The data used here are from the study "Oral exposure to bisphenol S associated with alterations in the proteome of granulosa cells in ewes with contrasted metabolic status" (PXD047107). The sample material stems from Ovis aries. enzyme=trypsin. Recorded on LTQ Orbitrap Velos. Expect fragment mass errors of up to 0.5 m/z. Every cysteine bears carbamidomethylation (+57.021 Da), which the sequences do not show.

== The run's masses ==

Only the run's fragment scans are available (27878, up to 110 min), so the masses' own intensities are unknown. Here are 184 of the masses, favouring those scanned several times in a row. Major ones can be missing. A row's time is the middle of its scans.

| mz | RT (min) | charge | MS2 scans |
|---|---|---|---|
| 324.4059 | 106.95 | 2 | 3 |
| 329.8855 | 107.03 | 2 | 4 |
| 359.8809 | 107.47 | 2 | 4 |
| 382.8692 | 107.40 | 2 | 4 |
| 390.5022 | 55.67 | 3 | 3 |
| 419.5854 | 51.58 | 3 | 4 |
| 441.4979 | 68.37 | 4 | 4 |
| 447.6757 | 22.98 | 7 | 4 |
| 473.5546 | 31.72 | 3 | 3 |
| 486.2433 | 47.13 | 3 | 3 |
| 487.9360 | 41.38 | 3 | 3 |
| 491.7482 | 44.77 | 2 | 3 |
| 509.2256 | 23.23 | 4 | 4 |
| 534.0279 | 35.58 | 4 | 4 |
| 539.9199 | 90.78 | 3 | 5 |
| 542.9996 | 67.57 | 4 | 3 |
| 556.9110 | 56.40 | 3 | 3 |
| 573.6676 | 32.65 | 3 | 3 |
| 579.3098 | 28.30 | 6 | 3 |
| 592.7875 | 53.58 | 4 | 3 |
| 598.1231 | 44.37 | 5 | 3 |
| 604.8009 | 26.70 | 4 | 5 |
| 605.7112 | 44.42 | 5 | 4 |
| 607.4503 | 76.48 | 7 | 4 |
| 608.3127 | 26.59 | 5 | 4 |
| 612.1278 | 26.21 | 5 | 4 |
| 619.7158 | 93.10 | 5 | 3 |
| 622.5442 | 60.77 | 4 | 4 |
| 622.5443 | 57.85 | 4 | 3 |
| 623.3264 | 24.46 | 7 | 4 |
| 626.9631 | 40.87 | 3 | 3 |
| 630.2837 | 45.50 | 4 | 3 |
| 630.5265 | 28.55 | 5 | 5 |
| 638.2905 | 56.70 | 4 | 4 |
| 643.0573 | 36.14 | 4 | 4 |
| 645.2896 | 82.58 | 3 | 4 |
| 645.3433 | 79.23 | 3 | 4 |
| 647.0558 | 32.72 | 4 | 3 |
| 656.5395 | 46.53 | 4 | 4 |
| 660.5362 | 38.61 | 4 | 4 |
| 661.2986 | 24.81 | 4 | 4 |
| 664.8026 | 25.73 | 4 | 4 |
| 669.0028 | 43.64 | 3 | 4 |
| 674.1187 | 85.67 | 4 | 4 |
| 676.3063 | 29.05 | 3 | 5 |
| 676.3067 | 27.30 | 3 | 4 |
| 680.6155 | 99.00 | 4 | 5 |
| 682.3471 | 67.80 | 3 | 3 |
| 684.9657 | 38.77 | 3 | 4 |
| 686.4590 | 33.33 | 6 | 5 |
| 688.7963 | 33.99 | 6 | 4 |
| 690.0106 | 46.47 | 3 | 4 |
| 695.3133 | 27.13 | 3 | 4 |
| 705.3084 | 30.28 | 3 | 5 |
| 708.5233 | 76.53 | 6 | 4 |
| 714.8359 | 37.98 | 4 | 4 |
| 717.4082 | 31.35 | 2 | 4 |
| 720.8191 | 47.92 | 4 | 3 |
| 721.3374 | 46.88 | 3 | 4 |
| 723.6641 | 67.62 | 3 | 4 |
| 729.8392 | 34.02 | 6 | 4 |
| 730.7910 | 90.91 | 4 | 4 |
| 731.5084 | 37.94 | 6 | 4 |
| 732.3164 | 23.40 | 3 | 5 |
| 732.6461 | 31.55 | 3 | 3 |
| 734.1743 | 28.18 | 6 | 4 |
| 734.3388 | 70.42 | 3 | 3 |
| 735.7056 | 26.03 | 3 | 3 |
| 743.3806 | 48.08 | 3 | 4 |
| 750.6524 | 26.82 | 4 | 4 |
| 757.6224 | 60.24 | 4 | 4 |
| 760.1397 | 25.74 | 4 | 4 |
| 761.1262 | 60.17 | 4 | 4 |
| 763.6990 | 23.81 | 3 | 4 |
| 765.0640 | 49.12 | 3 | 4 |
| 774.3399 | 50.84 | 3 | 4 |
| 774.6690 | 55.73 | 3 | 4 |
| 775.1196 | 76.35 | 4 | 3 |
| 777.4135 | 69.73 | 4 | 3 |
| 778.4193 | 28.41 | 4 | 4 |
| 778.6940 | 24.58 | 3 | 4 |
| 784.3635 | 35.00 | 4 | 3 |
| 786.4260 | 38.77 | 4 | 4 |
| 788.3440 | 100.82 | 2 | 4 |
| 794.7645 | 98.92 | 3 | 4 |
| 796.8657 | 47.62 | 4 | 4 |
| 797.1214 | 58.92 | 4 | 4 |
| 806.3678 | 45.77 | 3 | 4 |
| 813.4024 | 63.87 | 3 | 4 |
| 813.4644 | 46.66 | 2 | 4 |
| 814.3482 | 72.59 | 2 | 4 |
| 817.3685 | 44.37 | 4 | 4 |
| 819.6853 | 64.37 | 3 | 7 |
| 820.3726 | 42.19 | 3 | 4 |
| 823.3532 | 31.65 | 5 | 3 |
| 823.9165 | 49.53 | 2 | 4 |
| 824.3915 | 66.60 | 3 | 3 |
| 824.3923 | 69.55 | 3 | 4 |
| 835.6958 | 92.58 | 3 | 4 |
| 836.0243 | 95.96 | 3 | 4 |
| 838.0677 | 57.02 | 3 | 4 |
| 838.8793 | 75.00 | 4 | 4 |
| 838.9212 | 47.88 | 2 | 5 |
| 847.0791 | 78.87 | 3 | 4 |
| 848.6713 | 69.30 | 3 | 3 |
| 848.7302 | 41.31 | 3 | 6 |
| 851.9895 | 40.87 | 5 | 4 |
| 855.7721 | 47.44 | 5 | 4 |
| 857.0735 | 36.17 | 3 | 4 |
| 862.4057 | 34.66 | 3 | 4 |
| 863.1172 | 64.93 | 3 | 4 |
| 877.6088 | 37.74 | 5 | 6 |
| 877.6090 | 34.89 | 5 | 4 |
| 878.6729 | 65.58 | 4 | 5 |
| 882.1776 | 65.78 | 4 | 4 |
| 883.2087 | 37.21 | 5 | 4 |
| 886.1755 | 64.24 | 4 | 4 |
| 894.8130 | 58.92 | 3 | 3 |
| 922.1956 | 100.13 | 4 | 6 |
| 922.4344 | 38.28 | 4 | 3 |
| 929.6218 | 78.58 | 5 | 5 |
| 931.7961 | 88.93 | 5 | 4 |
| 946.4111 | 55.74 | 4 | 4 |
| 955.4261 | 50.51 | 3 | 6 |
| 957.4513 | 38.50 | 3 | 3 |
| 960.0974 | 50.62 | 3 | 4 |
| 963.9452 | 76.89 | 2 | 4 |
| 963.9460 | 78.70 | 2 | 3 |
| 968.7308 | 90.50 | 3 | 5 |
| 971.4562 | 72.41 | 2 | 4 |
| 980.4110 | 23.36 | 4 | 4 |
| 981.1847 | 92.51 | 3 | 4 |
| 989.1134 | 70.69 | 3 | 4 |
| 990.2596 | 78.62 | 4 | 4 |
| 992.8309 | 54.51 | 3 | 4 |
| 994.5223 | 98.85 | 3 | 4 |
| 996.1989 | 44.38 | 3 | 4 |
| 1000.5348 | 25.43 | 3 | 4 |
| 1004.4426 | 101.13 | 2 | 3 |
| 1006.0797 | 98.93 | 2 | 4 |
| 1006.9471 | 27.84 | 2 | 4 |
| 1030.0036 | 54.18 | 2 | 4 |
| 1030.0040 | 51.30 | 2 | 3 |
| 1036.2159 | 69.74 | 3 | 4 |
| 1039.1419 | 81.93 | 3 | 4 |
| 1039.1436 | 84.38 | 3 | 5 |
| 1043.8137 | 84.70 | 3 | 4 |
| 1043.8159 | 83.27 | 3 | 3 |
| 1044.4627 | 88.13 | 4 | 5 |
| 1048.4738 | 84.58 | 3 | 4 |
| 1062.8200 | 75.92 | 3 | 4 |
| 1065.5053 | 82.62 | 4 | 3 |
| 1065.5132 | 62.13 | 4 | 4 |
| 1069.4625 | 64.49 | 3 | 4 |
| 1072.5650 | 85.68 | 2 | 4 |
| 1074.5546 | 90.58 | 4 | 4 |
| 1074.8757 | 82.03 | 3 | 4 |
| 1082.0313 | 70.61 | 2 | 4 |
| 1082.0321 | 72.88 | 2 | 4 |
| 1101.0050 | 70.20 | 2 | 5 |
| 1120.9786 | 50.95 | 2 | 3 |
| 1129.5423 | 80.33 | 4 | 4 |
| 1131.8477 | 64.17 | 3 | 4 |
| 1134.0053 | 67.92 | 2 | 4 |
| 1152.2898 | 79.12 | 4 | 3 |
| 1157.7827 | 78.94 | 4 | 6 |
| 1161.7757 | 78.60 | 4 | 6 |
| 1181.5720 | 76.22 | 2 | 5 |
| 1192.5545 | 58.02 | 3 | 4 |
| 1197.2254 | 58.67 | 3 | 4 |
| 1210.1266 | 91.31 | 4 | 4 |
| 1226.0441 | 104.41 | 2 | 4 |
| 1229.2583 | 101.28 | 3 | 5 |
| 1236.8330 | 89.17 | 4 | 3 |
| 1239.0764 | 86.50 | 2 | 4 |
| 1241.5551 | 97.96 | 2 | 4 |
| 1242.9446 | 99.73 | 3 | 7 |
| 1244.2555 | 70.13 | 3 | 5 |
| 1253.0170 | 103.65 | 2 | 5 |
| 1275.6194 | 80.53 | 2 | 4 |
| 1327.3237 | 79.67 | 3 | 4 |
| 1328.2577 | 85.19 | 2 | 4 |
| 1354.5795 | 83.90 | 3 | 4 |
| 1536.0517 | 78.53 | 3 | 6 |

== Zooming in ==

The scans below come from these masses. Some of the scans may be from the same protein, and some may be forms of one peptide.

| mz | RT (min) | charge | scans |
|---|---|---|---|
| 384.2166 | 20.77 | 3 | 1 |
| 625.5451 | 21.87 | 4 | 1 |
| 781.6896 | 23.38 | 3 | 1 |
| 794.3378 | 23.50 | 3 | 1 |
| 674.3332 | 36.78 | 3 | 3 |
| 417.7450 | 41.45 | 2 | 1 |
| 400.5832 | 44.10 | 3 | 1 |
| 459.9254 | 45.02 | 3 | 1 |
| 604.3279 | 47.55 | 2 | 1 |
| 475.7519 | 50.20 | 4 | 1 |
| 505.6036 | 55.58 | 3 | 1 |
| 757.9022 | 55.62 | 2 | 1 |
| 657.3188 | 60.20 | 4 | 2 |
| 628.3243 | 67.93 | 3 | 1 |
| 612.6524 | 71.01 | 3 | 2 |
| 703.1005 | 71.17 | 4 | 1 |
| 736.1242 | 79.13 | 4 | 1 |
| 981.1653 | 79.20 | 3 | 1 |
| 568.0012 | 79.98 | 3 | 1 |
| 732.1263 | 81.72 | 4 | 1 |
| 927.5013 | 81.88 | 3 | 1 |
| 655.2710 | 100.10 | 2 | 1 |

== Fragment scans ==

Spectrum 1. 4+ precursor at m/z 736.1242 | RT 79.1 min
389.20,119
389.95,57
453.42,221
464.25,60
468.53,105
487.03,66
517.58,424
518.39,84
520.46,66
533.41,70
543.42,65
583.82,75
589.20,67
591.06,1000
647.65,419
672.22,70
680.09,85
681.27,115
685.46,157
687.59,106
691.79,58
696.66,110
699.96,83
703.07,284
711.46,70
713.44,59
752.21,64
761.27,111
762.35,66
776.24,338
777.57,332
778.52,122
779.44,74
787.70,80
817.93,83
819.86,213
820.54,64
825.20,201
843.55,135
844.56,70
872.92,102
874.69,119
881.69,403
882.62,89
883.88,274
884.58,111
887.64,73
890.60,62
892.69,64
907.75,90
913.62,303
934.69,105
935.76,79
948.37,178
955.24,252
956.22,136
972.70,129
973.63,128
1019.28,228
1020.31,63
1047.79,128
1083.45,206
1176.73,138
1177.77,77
Peak assignments:
  591.06 y(11)++
  517.58 y(10)++
  647.65 y(12)++
  881.69 b(15)++
  776.24 y(14)++
  777.57 y(7)+
  913.62 y(24)+++
  883.88 y(16)++
  955.24 b(16)++
  1019.28 b(18)++
  453.42 y(8)++
  819.86 y(15)++
  1083.45 b(19)++
  825.20 b(14)++
  948.37 y(17)++
  1176.73 b(10)+
  843.55 y(22)+++
  1047.79 b(9)+
  778.52 y(7)+ isotope
  761.27 b(13)++
  696.66 b(12)++
  934.69 b(8)+
  787.70 b(7)+
  935.76 b(8)+ isotope
  1177.77 b(10)+ isotope
  887.64 y(8)-H2O+
  711.46 y(13)++
  533.41 y(5)+
  543.42 b(5)+
Sequences that fit: {"GFPIKEDFLEQSEQLFGAKPM(ox)SLTGR": "99%"}

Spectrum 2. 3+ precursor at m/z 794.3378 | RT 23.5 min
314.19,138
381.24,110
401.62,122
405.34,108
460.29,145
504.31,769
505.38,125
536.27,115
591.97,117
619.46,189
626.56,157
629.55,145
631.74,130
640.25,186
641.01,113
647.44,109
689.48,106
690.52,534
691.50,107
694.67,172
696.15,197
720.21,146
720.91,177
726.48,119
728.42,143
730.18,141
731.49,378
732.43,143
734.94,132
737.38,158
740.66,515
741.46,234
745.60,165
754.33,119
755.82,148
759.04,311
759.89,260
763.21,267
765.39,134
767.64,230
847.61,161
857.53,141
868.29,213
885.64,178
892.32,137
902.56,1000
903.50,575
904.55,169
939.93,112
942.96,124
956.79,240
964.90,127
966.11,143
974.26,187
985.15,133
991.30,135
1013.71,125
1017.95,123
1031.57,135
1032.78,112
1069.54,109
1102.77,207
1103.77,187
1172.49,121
Peak assignments:
  902.56 y(8)+
  504.31 y(4)+
  903.50 y(8)+ isotope
  690.52 y(6)+
  740.66 b(15)++
  731.49 b(15)-H2O++
  1102.77 y(10)+
  619.46 y(5)+
  974.26 y(19)++
  1031.57 y(9)+
  405.34 y(3)+
  691.50 y(6)+ isotope
Sequences that fit: {"APEHGHGVEGGNVAEPDADVTER, carrying a calcium ion in place of two protons (+37.947 Da) at an undetermined site": "90%"}

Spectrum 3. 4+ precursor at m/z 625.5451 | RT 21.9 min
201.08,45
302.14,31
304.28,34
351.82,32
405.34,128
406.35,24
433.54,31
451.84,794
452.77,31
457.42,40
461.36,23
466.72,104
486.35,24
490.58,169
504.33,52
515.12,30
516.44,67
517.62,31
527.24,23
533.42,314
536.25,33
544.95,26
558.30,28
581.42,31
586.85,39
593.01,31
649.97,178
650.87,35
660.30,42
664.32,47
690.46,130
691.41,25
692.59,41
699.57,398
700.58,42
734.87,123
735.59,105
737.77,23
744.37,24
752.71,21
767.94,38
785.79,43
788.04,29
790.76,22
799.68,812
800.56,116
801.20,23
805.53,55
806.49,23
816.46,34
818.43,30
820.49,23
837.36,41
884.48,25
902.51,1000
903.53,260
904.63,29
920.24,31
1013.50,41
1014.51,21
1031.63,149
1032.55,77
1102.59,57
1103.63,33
Compared with scan 2, the neutral mass is about 118.16 Da heavier. Recurring here: that scan's y(3)+, y(4)+, y(6)+, y(8)+, y(9)+ and y(10)+. Shifted by that mass, divided by the ion's charge: scan 2's b(15)++ to 799.68 (b(16)++ here).
Peak assignments:
  902.51 y(8)+
  799.68 b(16)++
  451.84 y(8)++
  699.57 b(14)++
  533.42 b(16)+++
  903.53 y(8)+ isotope
  649.97 b(13)++
  490.58 b(15)+++
  1031.63 y(9)+
  690.46 y(6)+
  405.34 y(3)+
  734.87 b(15)++
  466.72 b(14)+++
  1032.55 y(9)+ isotope
  1102.59 y(10)+
  805.53 y(7)+
  504.33 y(4)+
  304.28 y(2)+
  1103.63 y(10)+ isotope
  593.01 b(12)++
  691.41 y(6)+ isotope
  884.48 y(8)-H2O+
  486.35 y(4)-H2O+
  406.35 y(3)+ isotope
  806.49 y(7)+ isotope
Sequences that fit: {"RAPEHGHGVEGGNVAEPDADVTER": "99%"}

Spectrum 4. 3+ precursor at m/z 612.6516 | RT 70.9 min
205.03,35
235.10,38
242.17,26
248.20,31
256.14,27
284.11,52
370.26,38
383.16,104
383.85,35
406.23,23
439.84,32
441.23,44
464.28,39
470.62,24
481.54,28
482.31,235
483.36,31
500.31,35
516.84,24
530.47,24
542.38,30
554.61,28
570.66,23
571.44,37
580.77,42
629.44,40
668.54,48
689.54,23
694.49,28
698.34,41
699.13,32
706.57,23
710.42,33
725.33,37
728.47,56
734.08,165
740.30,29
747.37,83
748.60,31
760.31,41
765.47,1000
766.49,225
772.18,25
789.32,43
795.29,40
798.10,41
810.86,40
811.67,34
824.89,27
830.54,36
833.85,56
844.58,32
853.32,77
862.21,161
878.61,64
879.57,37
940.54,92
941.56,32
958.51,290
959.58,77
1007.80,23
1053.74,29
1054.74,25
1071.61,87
Peak assignments:
  765.47 y(6)+
  958.51 b(9)+
  482.31 y(4)+
  766.49 y(6)+ isotope
  734.08 y(12)++
  862.21 y(15)++
  383.16 y(6)++
  940.54 b(9)-H2O+
  1071.61 b(10)+
  747.37 y(6)-H2O+
  959.58 b(9)+ isotope
  878.61 y(7)+
  728.47 b(7)+
  668.54 y(5)+
  441.23 b(5)+
  798.10 y(13)++
  464.28 y(4)-H2O+
  370.26 b(4)+
  879.57 y(7)+ isotope
  710.42 b(7)-H2O+
  941.56 b(9)-H2O+ isotope
  248.20 y(2)+
  483.36 y(4)+ isotope
  542.38 b(6)+
  242.17 b(3)+
Sequences that fit: {"LGAQATWTELPWPHTK": "99%"}

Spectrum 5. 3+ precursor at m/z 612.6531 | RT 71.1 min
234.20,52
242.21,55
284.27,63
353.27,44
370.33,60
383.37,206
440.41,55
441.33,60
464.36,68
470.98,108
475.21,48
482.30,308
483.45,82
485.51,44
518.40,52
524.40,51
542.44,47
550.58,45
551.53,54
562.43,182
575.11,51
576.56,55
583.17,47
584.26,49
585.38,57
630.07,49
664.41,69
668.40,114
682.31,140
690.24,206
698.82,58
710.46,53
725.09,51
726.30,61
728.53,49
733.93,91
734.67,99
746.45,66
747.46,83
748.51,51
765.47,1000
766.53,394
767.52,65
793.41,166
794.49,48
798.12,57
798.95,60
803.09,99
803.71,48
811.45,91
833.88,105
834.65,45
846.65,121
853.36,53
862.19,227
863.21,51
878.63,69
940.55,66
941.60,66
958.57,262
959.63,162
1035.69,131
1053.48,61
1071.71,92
Same precursor as scan 4 and at about the same time. The peaks in common include that scan's y(4)+, y(5)+, y(6)+, y(6)++, y(7)+, y(12)++, y(13)++ and y(15)++.
Peak assignments:
  765.47 y(6)+
  766.53 y(6)+ isotope
  482.30 y(4)+
  958.57 b(9)+
  862.19 y(15)++
  383.37 y(6)++
  959.63 b(9)+ isotope
  668.40 y(5)+
  470.98 b(9)-H2O++
  833.88 y(14)++
  1071.71 b(10)+
  733.93 y(12)++
  811.45 b(8)-H2O+
  747.46 y(6)-H2O+
  483.45 y(4)+ isotope
  878.63 y(7)+
  464.36 y(4)-H2O+
  940.55 b(9)-H2O+
  370.33 b(4)+
  441.33 b(5)+
  798.12 y(13)++
  242.21 b(3)+
  710.46 b(7)-H2O+
  524.40 b(6)-H2O+
  728.53 b(7)+
  542.44 b(6)+
  353.27 b(4)-NH3+
Sequences that fit: {"LGAQATWTELPWPHTK": "99%"}

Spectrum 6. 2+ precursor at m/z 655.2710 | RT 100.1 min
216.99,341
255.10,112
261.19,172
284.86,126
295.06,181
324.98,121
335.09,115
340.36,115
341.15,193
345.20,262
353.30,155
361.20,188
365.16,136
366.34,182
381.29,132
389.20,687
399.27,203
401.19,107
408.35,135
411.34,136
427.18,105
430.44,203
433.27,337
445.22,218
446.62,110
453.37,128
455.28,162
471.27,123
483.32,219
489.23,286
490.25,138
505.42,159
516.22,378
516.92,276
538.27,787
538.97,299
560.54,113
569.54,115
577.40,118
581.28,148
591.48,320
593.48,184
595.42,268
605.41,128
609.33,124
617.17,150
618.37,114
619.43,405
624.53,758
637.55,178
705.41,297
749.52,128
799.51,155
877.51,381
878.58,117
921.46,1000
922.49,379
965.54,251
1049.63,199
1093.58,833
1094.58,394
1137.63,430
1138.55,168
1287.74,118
Peak assignments: no assignments
Sequences that fit: unknown

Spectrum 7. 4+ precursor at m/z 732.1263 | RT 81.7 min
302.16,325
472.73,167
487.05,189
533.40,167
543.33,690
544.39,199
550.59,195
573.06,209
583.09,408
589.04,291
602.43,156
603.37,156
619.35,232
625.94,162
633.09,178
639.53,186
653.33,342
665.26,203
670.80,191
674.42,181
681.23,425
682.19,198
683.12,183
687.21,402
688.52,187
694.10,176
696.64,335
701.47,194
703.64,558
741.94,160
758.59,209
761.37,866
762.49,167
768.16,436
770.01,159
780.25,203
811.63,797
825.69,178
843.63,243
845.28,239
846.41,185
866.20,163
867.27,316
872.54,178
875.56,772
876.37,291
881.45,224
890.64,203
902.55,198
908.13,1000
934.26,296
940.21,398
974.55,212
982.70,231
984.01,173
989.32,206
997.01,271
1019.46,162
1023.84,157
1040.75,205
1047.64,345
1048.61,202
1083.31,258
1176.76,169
Against scan 1, the neutral mass is about 15.99 Da lighter. The peaks in common include that scan's b(5)+, b(9)+, b(12)++, b(15)++, b(19)++ and y(5)+. Moved by the same mass, divided by the ion's charge: that scan's y(7)+ to 761.37, y(11)++ to 583.09, y(12)++ to 639.53, y(13)++ to 703.64, y(14)++ to 768.16.
Peak assignments:
  908.13 y(24)+++
  761.37 y(7)+
  811.63 y(15)++
  875.56 y(16)++
  543.33 b(5)+
  703.64 y(13)++
  768.16 y(14)++
  583.09 y(11)++
  940.21 y(17)++
  1047.64 b(9)+
  696.64 b(12)++
  302.16 b(3)+
  589.04 b(10)++
  997.01 y(18)++
  1083.31 b(19)++
  881.45 b(15)++
  974.55 b(17)-H2O++
  1048.61 b(9)+ isotope
  544.39 b(5)+ isotope
  639.53 y(12)++
  872.54 b(15)-H2O++ or y(8)-NH3+
  762.49 y(7)+ isotope
  533.40 y(5)+
Sequences that fit: {"GFPIKEDFLEQSEQLFGAKPMSLTGR": "99%"}

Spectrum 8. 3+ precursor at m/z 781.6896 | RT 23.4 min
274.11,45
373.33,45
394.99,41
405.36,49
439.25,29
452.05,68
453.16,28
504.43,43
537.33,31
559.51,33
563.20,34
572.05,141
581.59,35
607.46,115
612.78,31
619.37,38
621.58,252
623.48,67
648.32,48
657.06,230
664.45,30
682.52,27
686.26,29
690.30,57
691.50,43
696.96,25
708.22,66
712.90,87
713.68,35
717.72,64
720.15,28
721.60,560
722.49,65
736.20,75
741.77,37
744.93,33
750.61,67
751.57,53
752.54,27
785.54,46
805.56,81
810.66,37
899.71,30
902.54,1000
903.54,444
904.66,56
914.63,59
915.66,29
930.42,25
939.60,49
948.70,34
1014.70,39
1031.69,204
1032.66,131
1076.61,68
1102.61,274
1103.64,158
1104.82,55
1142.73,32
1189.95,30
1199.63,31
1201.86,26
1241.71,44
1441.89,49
Relative to scan 2, the neutral mass is about 37.94 Da lighter. Recurring here: that scan's y(3)+, y(4)+, y(5)+, y(8)+, y(9)+ and y(10)+. Moved by the same mass, divided by the ion's charge: that scan's b(15)++ to 721.60.
Peak assignments:
  902.54 y(8)+
  721.60 b(15)++
  903.54 y(8)+ isotope
  1102.61 y(10)+
  621.58 b(13)++
  657.06 b(14)++
  1031.69 y(9)+
  1103.64 y(10)+ isotope
  572.05 b(12)++
  1032.66 y(9)+ isotope
  805.56 y(7)+
  914.63 b(9)+
  405.36 y(3)+
  1441.89 b(15)+
  785.54 b(8)+
  1241.71 b(13)+
  504.43 y(4)+
  619.37 y(5)+
  1142.73 b(12)+
  915.66 b(9)+ isotope
  1201.86 y(11)+
Sequences that fit: {"APEHGHGVEGGNVAEPDADVTER": "99%"}

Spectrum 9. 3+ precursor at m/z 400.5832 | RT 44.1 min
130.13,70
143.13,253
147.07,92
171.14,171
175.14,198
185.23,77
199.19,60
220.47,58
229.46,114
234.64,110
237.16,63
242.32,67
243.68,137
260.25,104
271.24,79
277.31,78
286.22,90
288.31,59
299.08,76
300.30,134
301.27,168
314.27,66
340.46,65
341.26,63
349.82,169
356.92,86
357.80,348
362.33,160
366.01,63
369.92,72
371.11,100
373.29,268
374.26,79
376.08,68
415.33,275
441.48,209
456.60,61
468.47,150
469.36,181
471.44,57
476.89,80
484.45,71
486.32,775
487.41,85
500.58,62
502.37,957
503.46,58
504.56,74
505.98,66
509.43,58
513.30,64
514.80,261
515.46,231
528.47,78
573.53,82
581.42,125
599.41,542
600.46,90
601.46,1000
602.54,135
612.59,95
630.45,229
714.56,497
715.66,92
Peak assignments: no assignments
Sequences that fit: no reliable match

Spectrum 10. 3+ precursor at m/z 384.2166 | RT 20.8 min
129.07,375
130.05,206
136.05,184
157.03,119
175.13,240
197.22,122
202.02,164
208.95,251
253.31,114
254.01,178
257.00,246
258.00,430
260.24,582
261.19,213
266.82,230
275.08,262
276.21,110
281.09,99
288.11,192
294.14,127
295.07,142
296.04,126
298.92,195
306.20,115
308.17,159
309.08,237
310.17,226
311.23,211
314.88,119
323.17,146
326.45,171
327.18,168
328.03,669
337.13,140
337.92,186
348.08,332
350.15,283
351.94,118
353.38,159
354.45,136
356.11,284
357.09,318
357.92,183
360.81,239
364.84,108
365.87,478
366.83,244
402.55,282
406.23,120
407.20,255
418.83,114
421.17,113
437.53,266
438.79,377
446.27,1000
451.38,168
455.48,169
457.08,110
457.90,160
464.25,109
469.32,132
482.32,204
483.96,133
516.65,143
Peak assignments:
  446.27 y(3)+
  260.24 y(2)+
  365.87 y(5)++
  258.00 b(2)+
  129.07 y(1)-H2O+
  136.05 imm(Y)
  353.38 b(5)++
  421.17 b(3)+
Sequences that fit: {"EQYRKWLK": "25%"}

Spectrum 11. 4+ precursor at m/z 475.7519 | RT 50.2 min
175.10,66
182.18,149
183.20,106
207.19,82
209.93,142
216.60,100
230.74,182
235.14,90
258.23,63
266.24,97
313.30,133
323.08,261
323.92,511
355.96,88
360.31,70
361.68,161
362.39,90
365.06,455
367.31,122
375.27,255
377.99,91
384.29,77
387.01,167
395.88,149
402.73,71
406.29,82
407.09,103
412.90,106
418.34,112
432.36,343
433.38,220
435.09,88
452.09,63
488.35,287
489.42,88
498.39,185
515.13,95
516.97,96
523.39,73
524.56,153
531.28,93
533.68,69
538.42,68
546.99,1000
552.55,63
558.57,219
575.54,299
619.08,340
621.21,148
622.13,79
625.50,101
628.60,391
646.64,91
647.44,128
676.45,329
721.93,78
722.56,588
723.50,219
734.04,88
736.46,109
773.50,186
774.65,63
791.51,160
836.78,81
Peak assignments:
  546.99 y(9)++
  722.56 y(6)+
  365.06 y(9)+++
  619.08 y(11)++
  676.45 y(12)++
  575.54 y(10)++
  488.35 y(4)+
  375.27 y(3)+
  723.50 y(6)+ isotope
  498.39 y(8)++
  395.88 b(8)-H2O++
  313.30 a(3)+ or y(5)++
  647.44 b(6)-NH3+
  625.50 y(5)+
  531.28 b(5)-H2O+
  489.42 y(4)+ isotope
  175.10 y(1)+
Sequences that fit: {"QVLHADSGPCLPHLLSR": "99%"}

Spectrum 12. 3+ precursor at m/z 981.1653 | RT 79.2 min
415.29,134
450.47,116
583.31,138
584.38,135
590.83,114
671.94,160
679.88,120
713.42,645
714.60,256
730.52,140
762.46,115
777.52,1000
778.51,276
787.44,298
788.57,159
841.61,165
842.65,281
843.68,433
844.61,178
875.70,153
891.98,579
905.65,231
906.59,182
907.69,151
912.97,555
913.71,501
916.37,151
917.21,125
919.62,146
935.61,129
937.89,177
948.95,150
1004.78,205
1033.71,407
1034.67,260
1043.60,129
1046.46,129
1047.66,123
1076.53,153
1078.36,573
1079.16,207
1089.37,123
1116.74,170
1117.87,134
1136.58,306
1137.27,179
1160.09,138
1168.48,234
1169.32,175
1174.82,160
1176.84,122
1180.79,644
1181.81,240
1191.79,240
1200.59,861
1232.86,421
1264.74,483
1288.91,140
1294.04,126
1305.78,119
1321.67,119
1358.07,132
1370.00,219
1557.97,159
The same neutral mass as scan 1, at another charge and at about the same time. Recurring here: scan 1's b(7)+, b(10)+ and y(7)+.
Peak assignments:
  777.52 y(7)+
  1180.79 y(11)+
  1078.36 y(19)++
  1033.71 y(10)+
  787.44 b(7)+
  778.51 y(7)+ isotope
  1034.67 y(10)+ isotope
  1181.81 y(11)+ isotope
  905.65 y(8)+
  1004.78 y(18)++
  788.57 b(7)+ isotope
  415.29 b(4)+
  1176.84 b(10)+
Sequences that fit: {"GFPIKEDFLEQSEQLFGAKPM(ox)SLTGR": "90%"}

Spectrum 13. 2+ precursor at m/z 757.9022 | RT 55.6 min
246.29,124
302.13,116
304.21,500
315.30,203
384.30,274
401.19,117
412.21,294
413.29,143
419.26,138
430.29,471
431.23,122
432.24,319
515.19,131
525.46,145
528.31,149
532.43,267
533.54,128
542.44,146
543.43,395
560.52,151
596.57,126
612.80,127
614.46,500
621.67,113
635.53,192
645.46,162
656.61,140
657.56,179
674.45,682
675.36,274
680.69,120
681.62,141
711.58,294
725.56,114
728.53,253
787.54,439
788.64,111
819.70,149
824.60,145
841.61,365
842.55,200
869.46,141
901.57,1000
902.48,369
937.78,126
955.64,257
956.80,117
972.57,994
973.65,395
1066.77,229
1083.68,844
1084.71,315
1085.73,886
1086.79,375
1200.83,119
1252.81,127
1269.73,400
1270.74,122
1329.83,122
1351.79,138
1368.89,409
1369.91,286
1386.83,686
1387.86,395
Peak assignments:
  901.57 y(7)+
  972.57 y(8)+
  1085.73 y(9)+
  1083.68 b(10)+
  1386.83 y(12)+
  674.45 y(5)+
  614.46 b(6)+
  430.29 b(4)+
  787.54 y(6)+
  1368.89 b(12)+
  1269.73 b(11)+
  543.43 b(5)+
  973.65 y(8)+ isotope
  1387.86 y(12)+ isotope
  1086.79 y(9)+ isotope
  902.48 y(7)+ isotope
  841.61 b(8)+
  432.24 y(3)+
  1084.71 b(10)+ isotope
  412.21 b(4)-H2O+
  1369.91 b(12)+ isotope
  675.36 y(5)+ isotope
  955.64 b(9)+
  728.53 b(7)+
  315.30 b(3)+
  842.55 b(8)+ isotope
  635.53 b(11)++
  560.52 y(4)+
  542.44 y(4)-H2O+
  824.60 b(8)-NH3+
  525.46 b(5)-H2O+
  1351.79 b(12)-NH3+
  246.29 y(2)+
  1329.83 y(11)+
  431.23 b(4)+ isotope
  1270.74 b(11)+ isotope
  1200.83 y(10)+
  956.80 b(9)+ isotope
  788.64 y(6)+ isotope
Sequences that fit: {"KGEDLANINQWVK": "99%"}

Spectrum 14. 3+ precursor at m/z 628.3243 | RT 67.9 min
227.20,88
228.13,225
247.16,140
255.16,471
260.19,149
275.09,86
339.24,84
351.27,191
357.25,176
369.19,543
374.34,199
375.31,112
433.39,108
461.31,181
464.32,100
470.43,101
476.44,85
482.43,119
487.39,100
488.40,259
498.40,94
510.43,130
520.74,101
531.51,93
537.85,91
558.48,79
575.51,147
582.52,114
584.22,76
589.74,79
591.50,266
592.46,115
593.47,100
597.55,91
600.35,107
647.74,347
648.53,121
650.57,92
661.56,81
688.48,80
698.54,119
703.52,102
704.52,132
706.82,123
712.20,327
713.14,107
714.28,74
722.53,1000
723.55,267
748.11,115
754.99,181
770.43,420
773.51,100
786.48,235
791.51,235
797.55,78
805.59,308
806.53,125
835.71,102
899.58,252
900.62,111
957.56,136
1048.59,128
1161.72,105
Compared with scan 11, the neutral mass is about 17.03 Da lighter. Recurring here: that scan's y(3)+, y(4)+, y(6)+, y(8)++ and y(10)++.
Peak assignments:
  722.53 y(6)+
  712.20 y(13)++
  723.55 y(6)+ isotope
  488.40 y(4)+
  791.51 b(8)+
  461.31 b(4)+
  754.99 b(14)++
  575.51 y(10)++
  704.52 y(6)-H2O+
  1048.59 b(10)+
  698.54 b(13)++
  375.31 y(3)+
  433.39 a(4)+
  1161.72 b(11)+
  835.71 y(7)+
  470.43 y(4)-H2O+
  498.40 y(8)++
  558.48 y(15)+++
Sequences that fit: {"(pyro)-QVLHADSGPCLPHLLSR": "99%"}

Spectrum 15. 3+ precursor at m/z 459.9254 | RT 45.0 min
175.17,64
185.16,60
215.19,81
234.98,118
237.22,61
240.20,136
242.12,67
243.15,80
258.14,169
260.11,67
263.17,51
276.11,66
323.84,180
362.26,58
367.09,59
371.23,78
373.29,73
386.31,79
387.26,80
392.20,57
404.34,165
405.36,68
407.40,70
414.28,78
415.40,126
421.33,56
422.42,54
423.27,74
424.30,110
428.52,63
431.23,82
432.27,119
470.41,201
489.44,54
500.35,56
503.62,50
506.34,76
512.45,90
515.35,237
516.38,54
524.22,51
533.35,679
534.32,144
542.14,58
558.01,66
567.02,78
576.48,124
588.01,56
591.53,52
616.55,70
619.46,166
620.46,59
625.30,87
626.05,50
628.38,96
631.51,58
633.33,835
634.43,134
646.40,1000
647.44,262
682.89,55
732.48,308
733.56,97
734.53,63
Peak assignments:
  646.40 y(5)+
  633.33 b(5)+ or y(10)++
  533.35 y(4)+
  732.48 b(6)+
  647.44 y(5)+ isotope
  515.35 y(4)-H2O+
  470.41 b(4)+
  323.84 y(5)++
  404.34 y(3)+
  534.32 y(4)+ isotope
  576.48 y(9)++
  733.56 b(6)+ isotope
  628.38 y(5)-H2O+
  512.45 y(8)++
  387.26 y(3)-NH3+
  386.31 y(3)-H2O+
  423.27 b(7)++
  373.29 y(6)++
Sequences that fit: {"(ac)-ALKDYVLEKEK": "99%"}

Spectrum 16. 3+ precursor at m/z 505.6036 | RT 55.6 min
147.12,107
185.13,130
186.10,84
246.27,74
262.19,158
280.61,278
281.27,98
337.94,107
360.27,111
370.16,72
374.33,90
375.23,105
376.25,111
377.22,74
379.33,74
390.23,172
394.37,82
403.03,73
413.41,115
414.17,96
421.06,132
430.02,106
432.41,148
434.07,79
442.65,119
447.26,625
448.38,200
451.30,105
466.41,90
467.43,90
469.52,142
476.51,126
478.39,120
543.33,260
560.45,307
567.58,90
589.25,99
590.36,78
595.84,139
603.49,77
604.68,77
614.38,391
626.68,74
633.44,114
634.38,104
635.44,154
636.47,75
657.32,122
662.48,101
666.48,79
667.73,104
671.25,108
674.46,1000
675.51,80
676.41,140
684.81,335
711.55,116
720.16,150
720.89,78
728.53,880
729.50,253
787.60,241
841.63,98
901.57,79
The same neutral mass as scan 13, in a different charge state and at about the same time. Shared peaks include scan 13's b(8)+, b(11)++, y(2)+, y(3)+, y(4)+, y(5)+, y(6)+ and y(7)+.
Peak assignments:
  674.46 y(5)+
  728.53 b(7)+
  614.38 b(6)+
  684.81 b(12)++
  560.45 y(4)+
  543.33 b(5)+ or y(9)++
  729.50 b(7)+ isotope
  787.60 y(6)+
  635.44 b(11)++
  432.41 y(3)+
  469.52 b(9)-H2O++
  147.12 y(1)+
  337.94 y(5)++
  451.30 y(7)++
  841.63 b(8)+
  394.37 y(6)++
  675.51 y(5)+ isotope
  901.57 y(7)+
  246.27 y(2)+
Sequences that fit: {"KGEDLANINQWVK": "99%"}

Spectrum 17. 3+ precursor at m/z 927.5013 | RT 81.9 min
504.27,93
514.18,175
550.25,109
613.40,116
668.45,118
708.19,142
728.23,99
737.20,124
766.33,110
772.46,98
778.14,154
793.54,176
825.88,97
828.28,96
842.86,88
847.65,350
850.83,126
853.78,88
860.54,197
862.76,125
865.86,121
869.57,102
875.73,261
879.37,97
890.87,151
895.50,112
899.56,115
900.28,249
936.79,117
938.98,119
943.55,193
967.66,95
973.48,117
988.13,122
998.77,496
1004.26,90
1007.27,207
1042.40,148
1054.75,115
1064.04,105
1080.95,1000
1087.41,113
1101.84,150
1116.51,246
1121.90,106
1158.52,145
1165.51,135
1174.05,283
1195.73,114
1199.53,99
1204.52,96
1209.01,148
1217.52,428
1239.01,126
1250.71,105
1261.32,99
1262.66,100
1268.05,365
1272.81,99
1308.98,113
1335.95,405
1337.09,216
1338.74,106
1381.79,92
Peak assignments:
  1080.95 y(19)++
  1217.52 y(22)++
  1335.95 y(12)+
  1268.05 y(23)++
  1174.05 y(21)++
  875.73 y(8)+
  1116.51 y(20)++
  1337.09 y(12)+ isotope
  1007.27 y(18)++
  943.55 y(17)++
  793.54 y(14)++
  1101.84 y(10)+
  1239.01 y(11)+
  737.20 y(13)++
  1195.73 b(11)+
  1308.98 b(12)+ or b(24)-H2O++
  550.25 b(5)+
  1261.32 b(23)++
  967.66 b(9)+
Sequences that fit: {"VFTSDAFQALDLHPHLISTINTVLK": "99%"}

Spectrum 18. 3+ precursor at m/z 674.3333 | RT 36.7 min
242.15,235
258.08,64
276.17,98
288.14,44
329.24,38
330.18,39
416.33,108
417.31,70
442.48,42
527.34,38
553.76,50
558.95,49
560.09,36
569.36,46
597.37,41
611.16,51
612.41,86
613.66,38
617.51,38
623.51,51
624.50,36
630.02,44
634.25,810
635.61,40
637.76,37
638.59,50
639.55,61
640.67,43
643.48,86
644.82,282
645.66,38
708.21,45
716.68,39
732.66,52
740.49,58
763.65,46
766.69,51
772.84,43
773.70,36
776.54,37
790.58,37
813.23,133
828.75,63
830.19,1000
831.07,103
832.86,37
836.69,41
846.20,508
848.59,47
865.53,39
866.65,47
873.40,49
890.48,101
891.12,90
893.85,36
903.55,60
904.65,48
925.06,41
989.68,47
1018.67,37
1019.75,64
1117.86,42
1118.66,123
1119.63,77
Peak assignments:
  242.15 b(2)+
  813.23 b(14)++
  416.33 y(7)++
  890.48 y(15)++
  639.55 b(11)++
  329.24 b(3)+
Sequences that fit: {"IKSWEFNDVASMSEHLK": "40%"}

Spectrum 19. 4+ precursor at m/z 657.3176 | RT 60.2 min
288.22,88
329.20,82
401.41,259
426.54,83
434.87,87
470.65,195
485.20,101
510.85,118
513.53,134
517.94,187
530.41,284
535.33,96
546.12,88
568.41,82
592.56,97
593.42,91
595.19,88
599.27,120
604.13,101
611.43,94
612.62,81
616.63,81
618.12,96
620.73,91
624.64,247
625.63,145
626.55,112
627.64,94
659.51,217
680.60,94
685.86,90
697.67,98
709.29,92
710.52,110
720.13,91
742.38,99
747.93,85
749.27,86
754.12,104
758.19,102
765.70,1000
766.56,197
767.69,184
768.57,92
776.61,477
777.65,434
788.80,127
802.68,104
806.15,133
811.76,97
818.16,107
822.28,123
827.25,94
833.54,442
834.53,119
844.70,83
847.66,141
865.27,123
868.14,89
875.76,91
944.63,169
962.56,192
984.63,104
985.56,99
Peak assignments: no assignments
Sequences that fit: no confident match

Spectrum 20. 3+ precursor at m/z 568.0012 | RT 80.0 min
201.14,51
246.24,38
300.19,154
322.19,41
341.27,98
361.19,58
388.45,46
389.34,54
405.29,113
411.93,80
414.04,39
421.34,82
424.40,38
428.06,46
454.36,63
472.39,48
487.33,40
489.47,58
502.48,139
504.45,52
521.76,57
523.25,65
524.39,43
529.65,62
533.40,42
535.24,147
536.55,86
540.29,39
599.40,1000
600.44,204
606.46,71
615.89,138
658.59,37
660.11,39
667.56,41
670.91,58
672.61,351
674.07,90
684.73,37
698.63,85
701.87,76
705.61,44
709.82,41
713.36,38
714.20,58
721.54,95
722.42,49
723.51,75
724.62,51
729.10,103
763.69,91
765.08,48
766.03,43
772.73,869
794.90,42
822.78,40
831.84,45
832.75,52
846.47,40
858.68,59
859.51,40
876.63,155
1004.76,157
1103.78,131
Peak assignments:
  599.40 y(5)+
  772.73 y(13)++
  672.61 y(11)++
  1004.76 b(9)+
  876.63 b(8)+
  502.48 y(4)+
  615.89 y(10)++
  1103.78 b(10)+
  729.10 y(12)++
  341.27 b(4)-H2O+
  763.69 b(7)+ or y(13)-H2O++
  698.63 y(6)+
  389.34 y(3)+
  472.39 b(5)+
  414.04 y(7)++
  246.24 b(3)+
Sequences that fit: {"SASILQYLKVPLVDR": "99%"}

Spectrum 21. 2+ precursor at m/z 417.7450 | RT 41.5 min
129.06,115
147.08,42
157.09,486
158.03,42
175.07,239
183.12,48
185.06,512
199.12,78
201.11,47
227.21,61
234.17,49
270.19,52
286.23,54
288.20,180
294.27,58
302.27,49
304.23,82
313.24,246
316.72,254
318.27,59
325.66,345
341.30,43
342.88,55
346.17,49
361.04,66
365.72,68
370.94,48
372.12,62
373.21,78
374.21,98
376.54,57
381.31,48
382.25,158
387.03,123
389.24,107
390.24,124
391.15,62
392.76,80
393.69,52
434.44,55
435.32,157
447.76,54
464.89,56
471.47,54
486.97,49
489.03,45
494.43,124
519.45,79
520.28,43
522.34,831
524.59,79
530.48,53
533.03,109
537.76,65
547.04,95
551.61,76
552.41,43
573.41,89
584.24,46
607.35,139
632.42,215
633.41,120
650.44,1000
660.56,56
Peak assignments:
  650.44 y(5)+
  522.34 y(4)+
  185.06 b(2)+
  157.09 a(2)+ or y(1)-H2O+
  325.66 y(5)++
  313.24 b(3)+
  175.07 y(1)+
  632.42 y(5)-H2O+ or a(6)+
  288.20 y(2)+
  382.25 b(4)-H2O+ or y(6)++
  435.32 y(3)+
  270.19 y(2)-H2O+
Sequences that fit: {"ALQSFIR": "98%"}

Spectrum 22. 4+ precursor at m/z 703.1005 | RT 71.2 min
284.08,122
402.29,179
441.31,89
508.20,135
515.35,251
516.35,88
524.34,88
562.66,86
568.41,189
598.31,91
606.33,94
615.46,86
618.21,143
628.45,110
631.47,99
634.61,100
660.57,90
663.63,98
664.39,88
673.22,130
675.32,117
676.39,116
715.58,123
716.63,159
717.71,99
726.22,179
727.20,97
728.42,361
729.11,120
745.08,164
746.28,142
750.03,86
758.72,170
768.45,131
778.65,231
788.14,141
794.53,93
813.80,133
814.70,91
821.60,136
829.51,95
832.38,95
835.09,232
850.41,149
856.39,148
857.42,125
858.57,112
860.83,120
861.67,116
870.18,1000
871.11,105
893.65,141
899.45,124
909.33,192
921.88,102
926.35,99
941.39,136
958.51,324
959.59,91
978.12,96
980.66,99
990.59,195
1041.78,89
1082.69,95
Relative to scan 5, the neutral mass is about 973.44 Da heavier. The peaks in common include that scan's b(5)+ and b(9)+. Shifted by that mass, divided by the ion's charge: scan 5's y(6)++ to 870.18 (y(15)++ here).
Peak assignments:
  870.18 y(15)++
  728.42 b(7)+ or y(13)++
  958.51 b(9)+
  778.65 y(7)+
  893.65 y(8)+
  821.60 y(14)++
  829.51 b(8)+
  959.59 b(9)+ isotope
  441.31 b(5)+
  1041.78 y(18)++
Sequences that fit: {"LGAQATWTELPWPHTKVDGALCTEK": "90%"}

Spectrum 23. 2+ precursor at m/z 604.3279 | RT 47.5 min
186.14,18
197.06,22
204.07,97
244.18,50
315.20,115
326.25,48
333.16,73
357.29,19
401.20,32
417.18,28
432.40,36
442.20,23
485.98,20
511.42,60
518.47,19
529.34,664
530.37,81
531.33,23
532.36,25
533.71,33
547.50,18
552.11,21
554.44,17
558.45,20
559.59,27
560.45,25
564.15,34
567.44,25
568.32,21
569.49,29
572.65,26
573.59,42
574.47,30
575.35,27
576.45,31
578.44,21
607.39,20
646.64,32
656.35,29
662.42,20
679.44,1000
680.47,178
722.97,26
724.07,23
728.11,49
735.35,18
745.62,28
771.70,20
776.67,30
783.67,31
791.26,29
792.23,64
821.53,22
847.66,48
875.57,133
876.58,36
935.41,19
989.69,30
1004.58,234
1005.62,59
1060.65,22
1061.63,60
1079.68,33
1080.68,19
Peak assignments:
  679.44 b(5)+
  529.34 y(5)+
  1004.58 b(8)+
  680.47 b(5)+ isotope
  875.57 b(7)+
  315.20 y(3)-H2O+
  204.07 y(2)+
  530.37 y(5)+ isotope
  333.16 y(3)+
  1061.63 b(9)+
  511.42 y(5)-H2O+
  1005.62 b(8)+ isotope
  876.58 b(7)+ isotope
  432.40 y(4)+
  1060.65 y(9)+
  662.42 b(5)-NH3+
  186.14 y(2)-H2O+
Sequences that fit: {"FLRFDPVEGK": "99%"}

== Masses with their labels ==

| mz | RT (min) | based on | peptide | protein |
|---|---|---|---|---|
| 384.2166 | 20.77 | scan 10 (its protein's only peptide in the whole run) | EQYRKWLK (only a guess) | Adhesion G protein-coupled receptor E2 (A0A836D2R4), if the peptide is right (rests on one peptide) |
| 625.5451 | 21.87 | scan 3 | RAPEHGHGVEGGNVAEPDADVTER | HPX |
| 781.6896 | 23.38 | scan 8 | APEHGHGVEGGNVAEPDADVTER | HPX |
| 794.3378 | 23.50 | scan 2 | APEHGHGVEGGNVAEPDADVTER with a calcium ion in place of two protons (+37.947 Da); the site is not settled | HPX |
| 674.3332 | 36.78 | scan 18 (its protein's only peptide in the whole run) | IKSWEFNDVASMSEHLK (only a guess) | FBXO40, if the peptide is right (rests on one peptide) |
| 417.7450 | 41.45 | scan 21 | ALQSFIR | DDX31 |
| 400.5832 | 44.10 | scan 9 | unassigned | - |
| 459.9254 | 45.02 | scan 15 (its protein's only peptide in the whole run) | (ac)-ALKDYVLEKEK | MCM7 (rests on one peptide) |
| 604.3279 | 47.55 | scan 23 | FLRFDPVEGK | HPX |
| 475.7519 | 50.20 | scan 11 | QVLHADSGPCLPHLLSR | SERPINF2 |
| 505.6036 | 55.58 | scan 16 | KGEDLANINQWVK | SERPINF2 |
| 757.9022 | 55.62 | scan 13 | KGEDLANINQWVK | SERPINF2 |
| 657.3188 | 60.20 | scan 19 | unassigned | - |
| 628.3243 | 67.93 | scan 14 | (pyro)-QVLHADSGPCLPHLLSR | SERPINF2 |
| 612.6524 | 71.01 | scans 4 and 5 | LGAQATWTELPWPHTK | HPX |
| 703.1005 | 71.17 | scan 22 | LGAQATWTELPWPHTKVDGALCTEK | HPX |
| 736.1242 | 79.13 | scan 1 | GFPIKEDFLEQSEQLFGAKPM(ox)SLTGR | SERPINF2 |
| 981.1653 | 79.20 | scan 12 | GFPIKEDFLEQSEQLFGAKPM(ox)SLTGR | SERPINF2 |
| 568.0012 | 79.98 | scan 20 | SASILQYLKVPLVDR | Coagulation factor IXa (A0A835ZMK0) |
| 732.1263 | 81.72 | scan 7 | GFPIKEDFLEQSEQLFGAKPMSLTGR | SERPINF2 |
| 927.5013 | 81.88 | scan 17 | VFTSDAFQALDLHPHLISTINTVLK | DDX31 |
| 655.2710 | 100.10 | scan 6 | unassigned | - |

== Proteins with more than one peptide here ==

- Scans 1, 7, 11, 12, 13, 14 and 16: 3 peptides of Serpin family F member 2 (SERPINF2, A0AC11CEI1). These scans cover residues 198-214 and 235-273 of its 554 residues.
- Scans 2, 3, 4, 5, 8, 22 and 23: 5 peptides of Hemopexin (HPX, A0AC11BH07). These scans cover residues 28-51, 207-216 and 380-404 of its 459 residues.
- Scans 17 and 21: 2 peptides of DEAD-box helicase 31 (DDX31, A0AC11EKY0). These scans cover residues 128-152 and 616-622 of its 747 residues.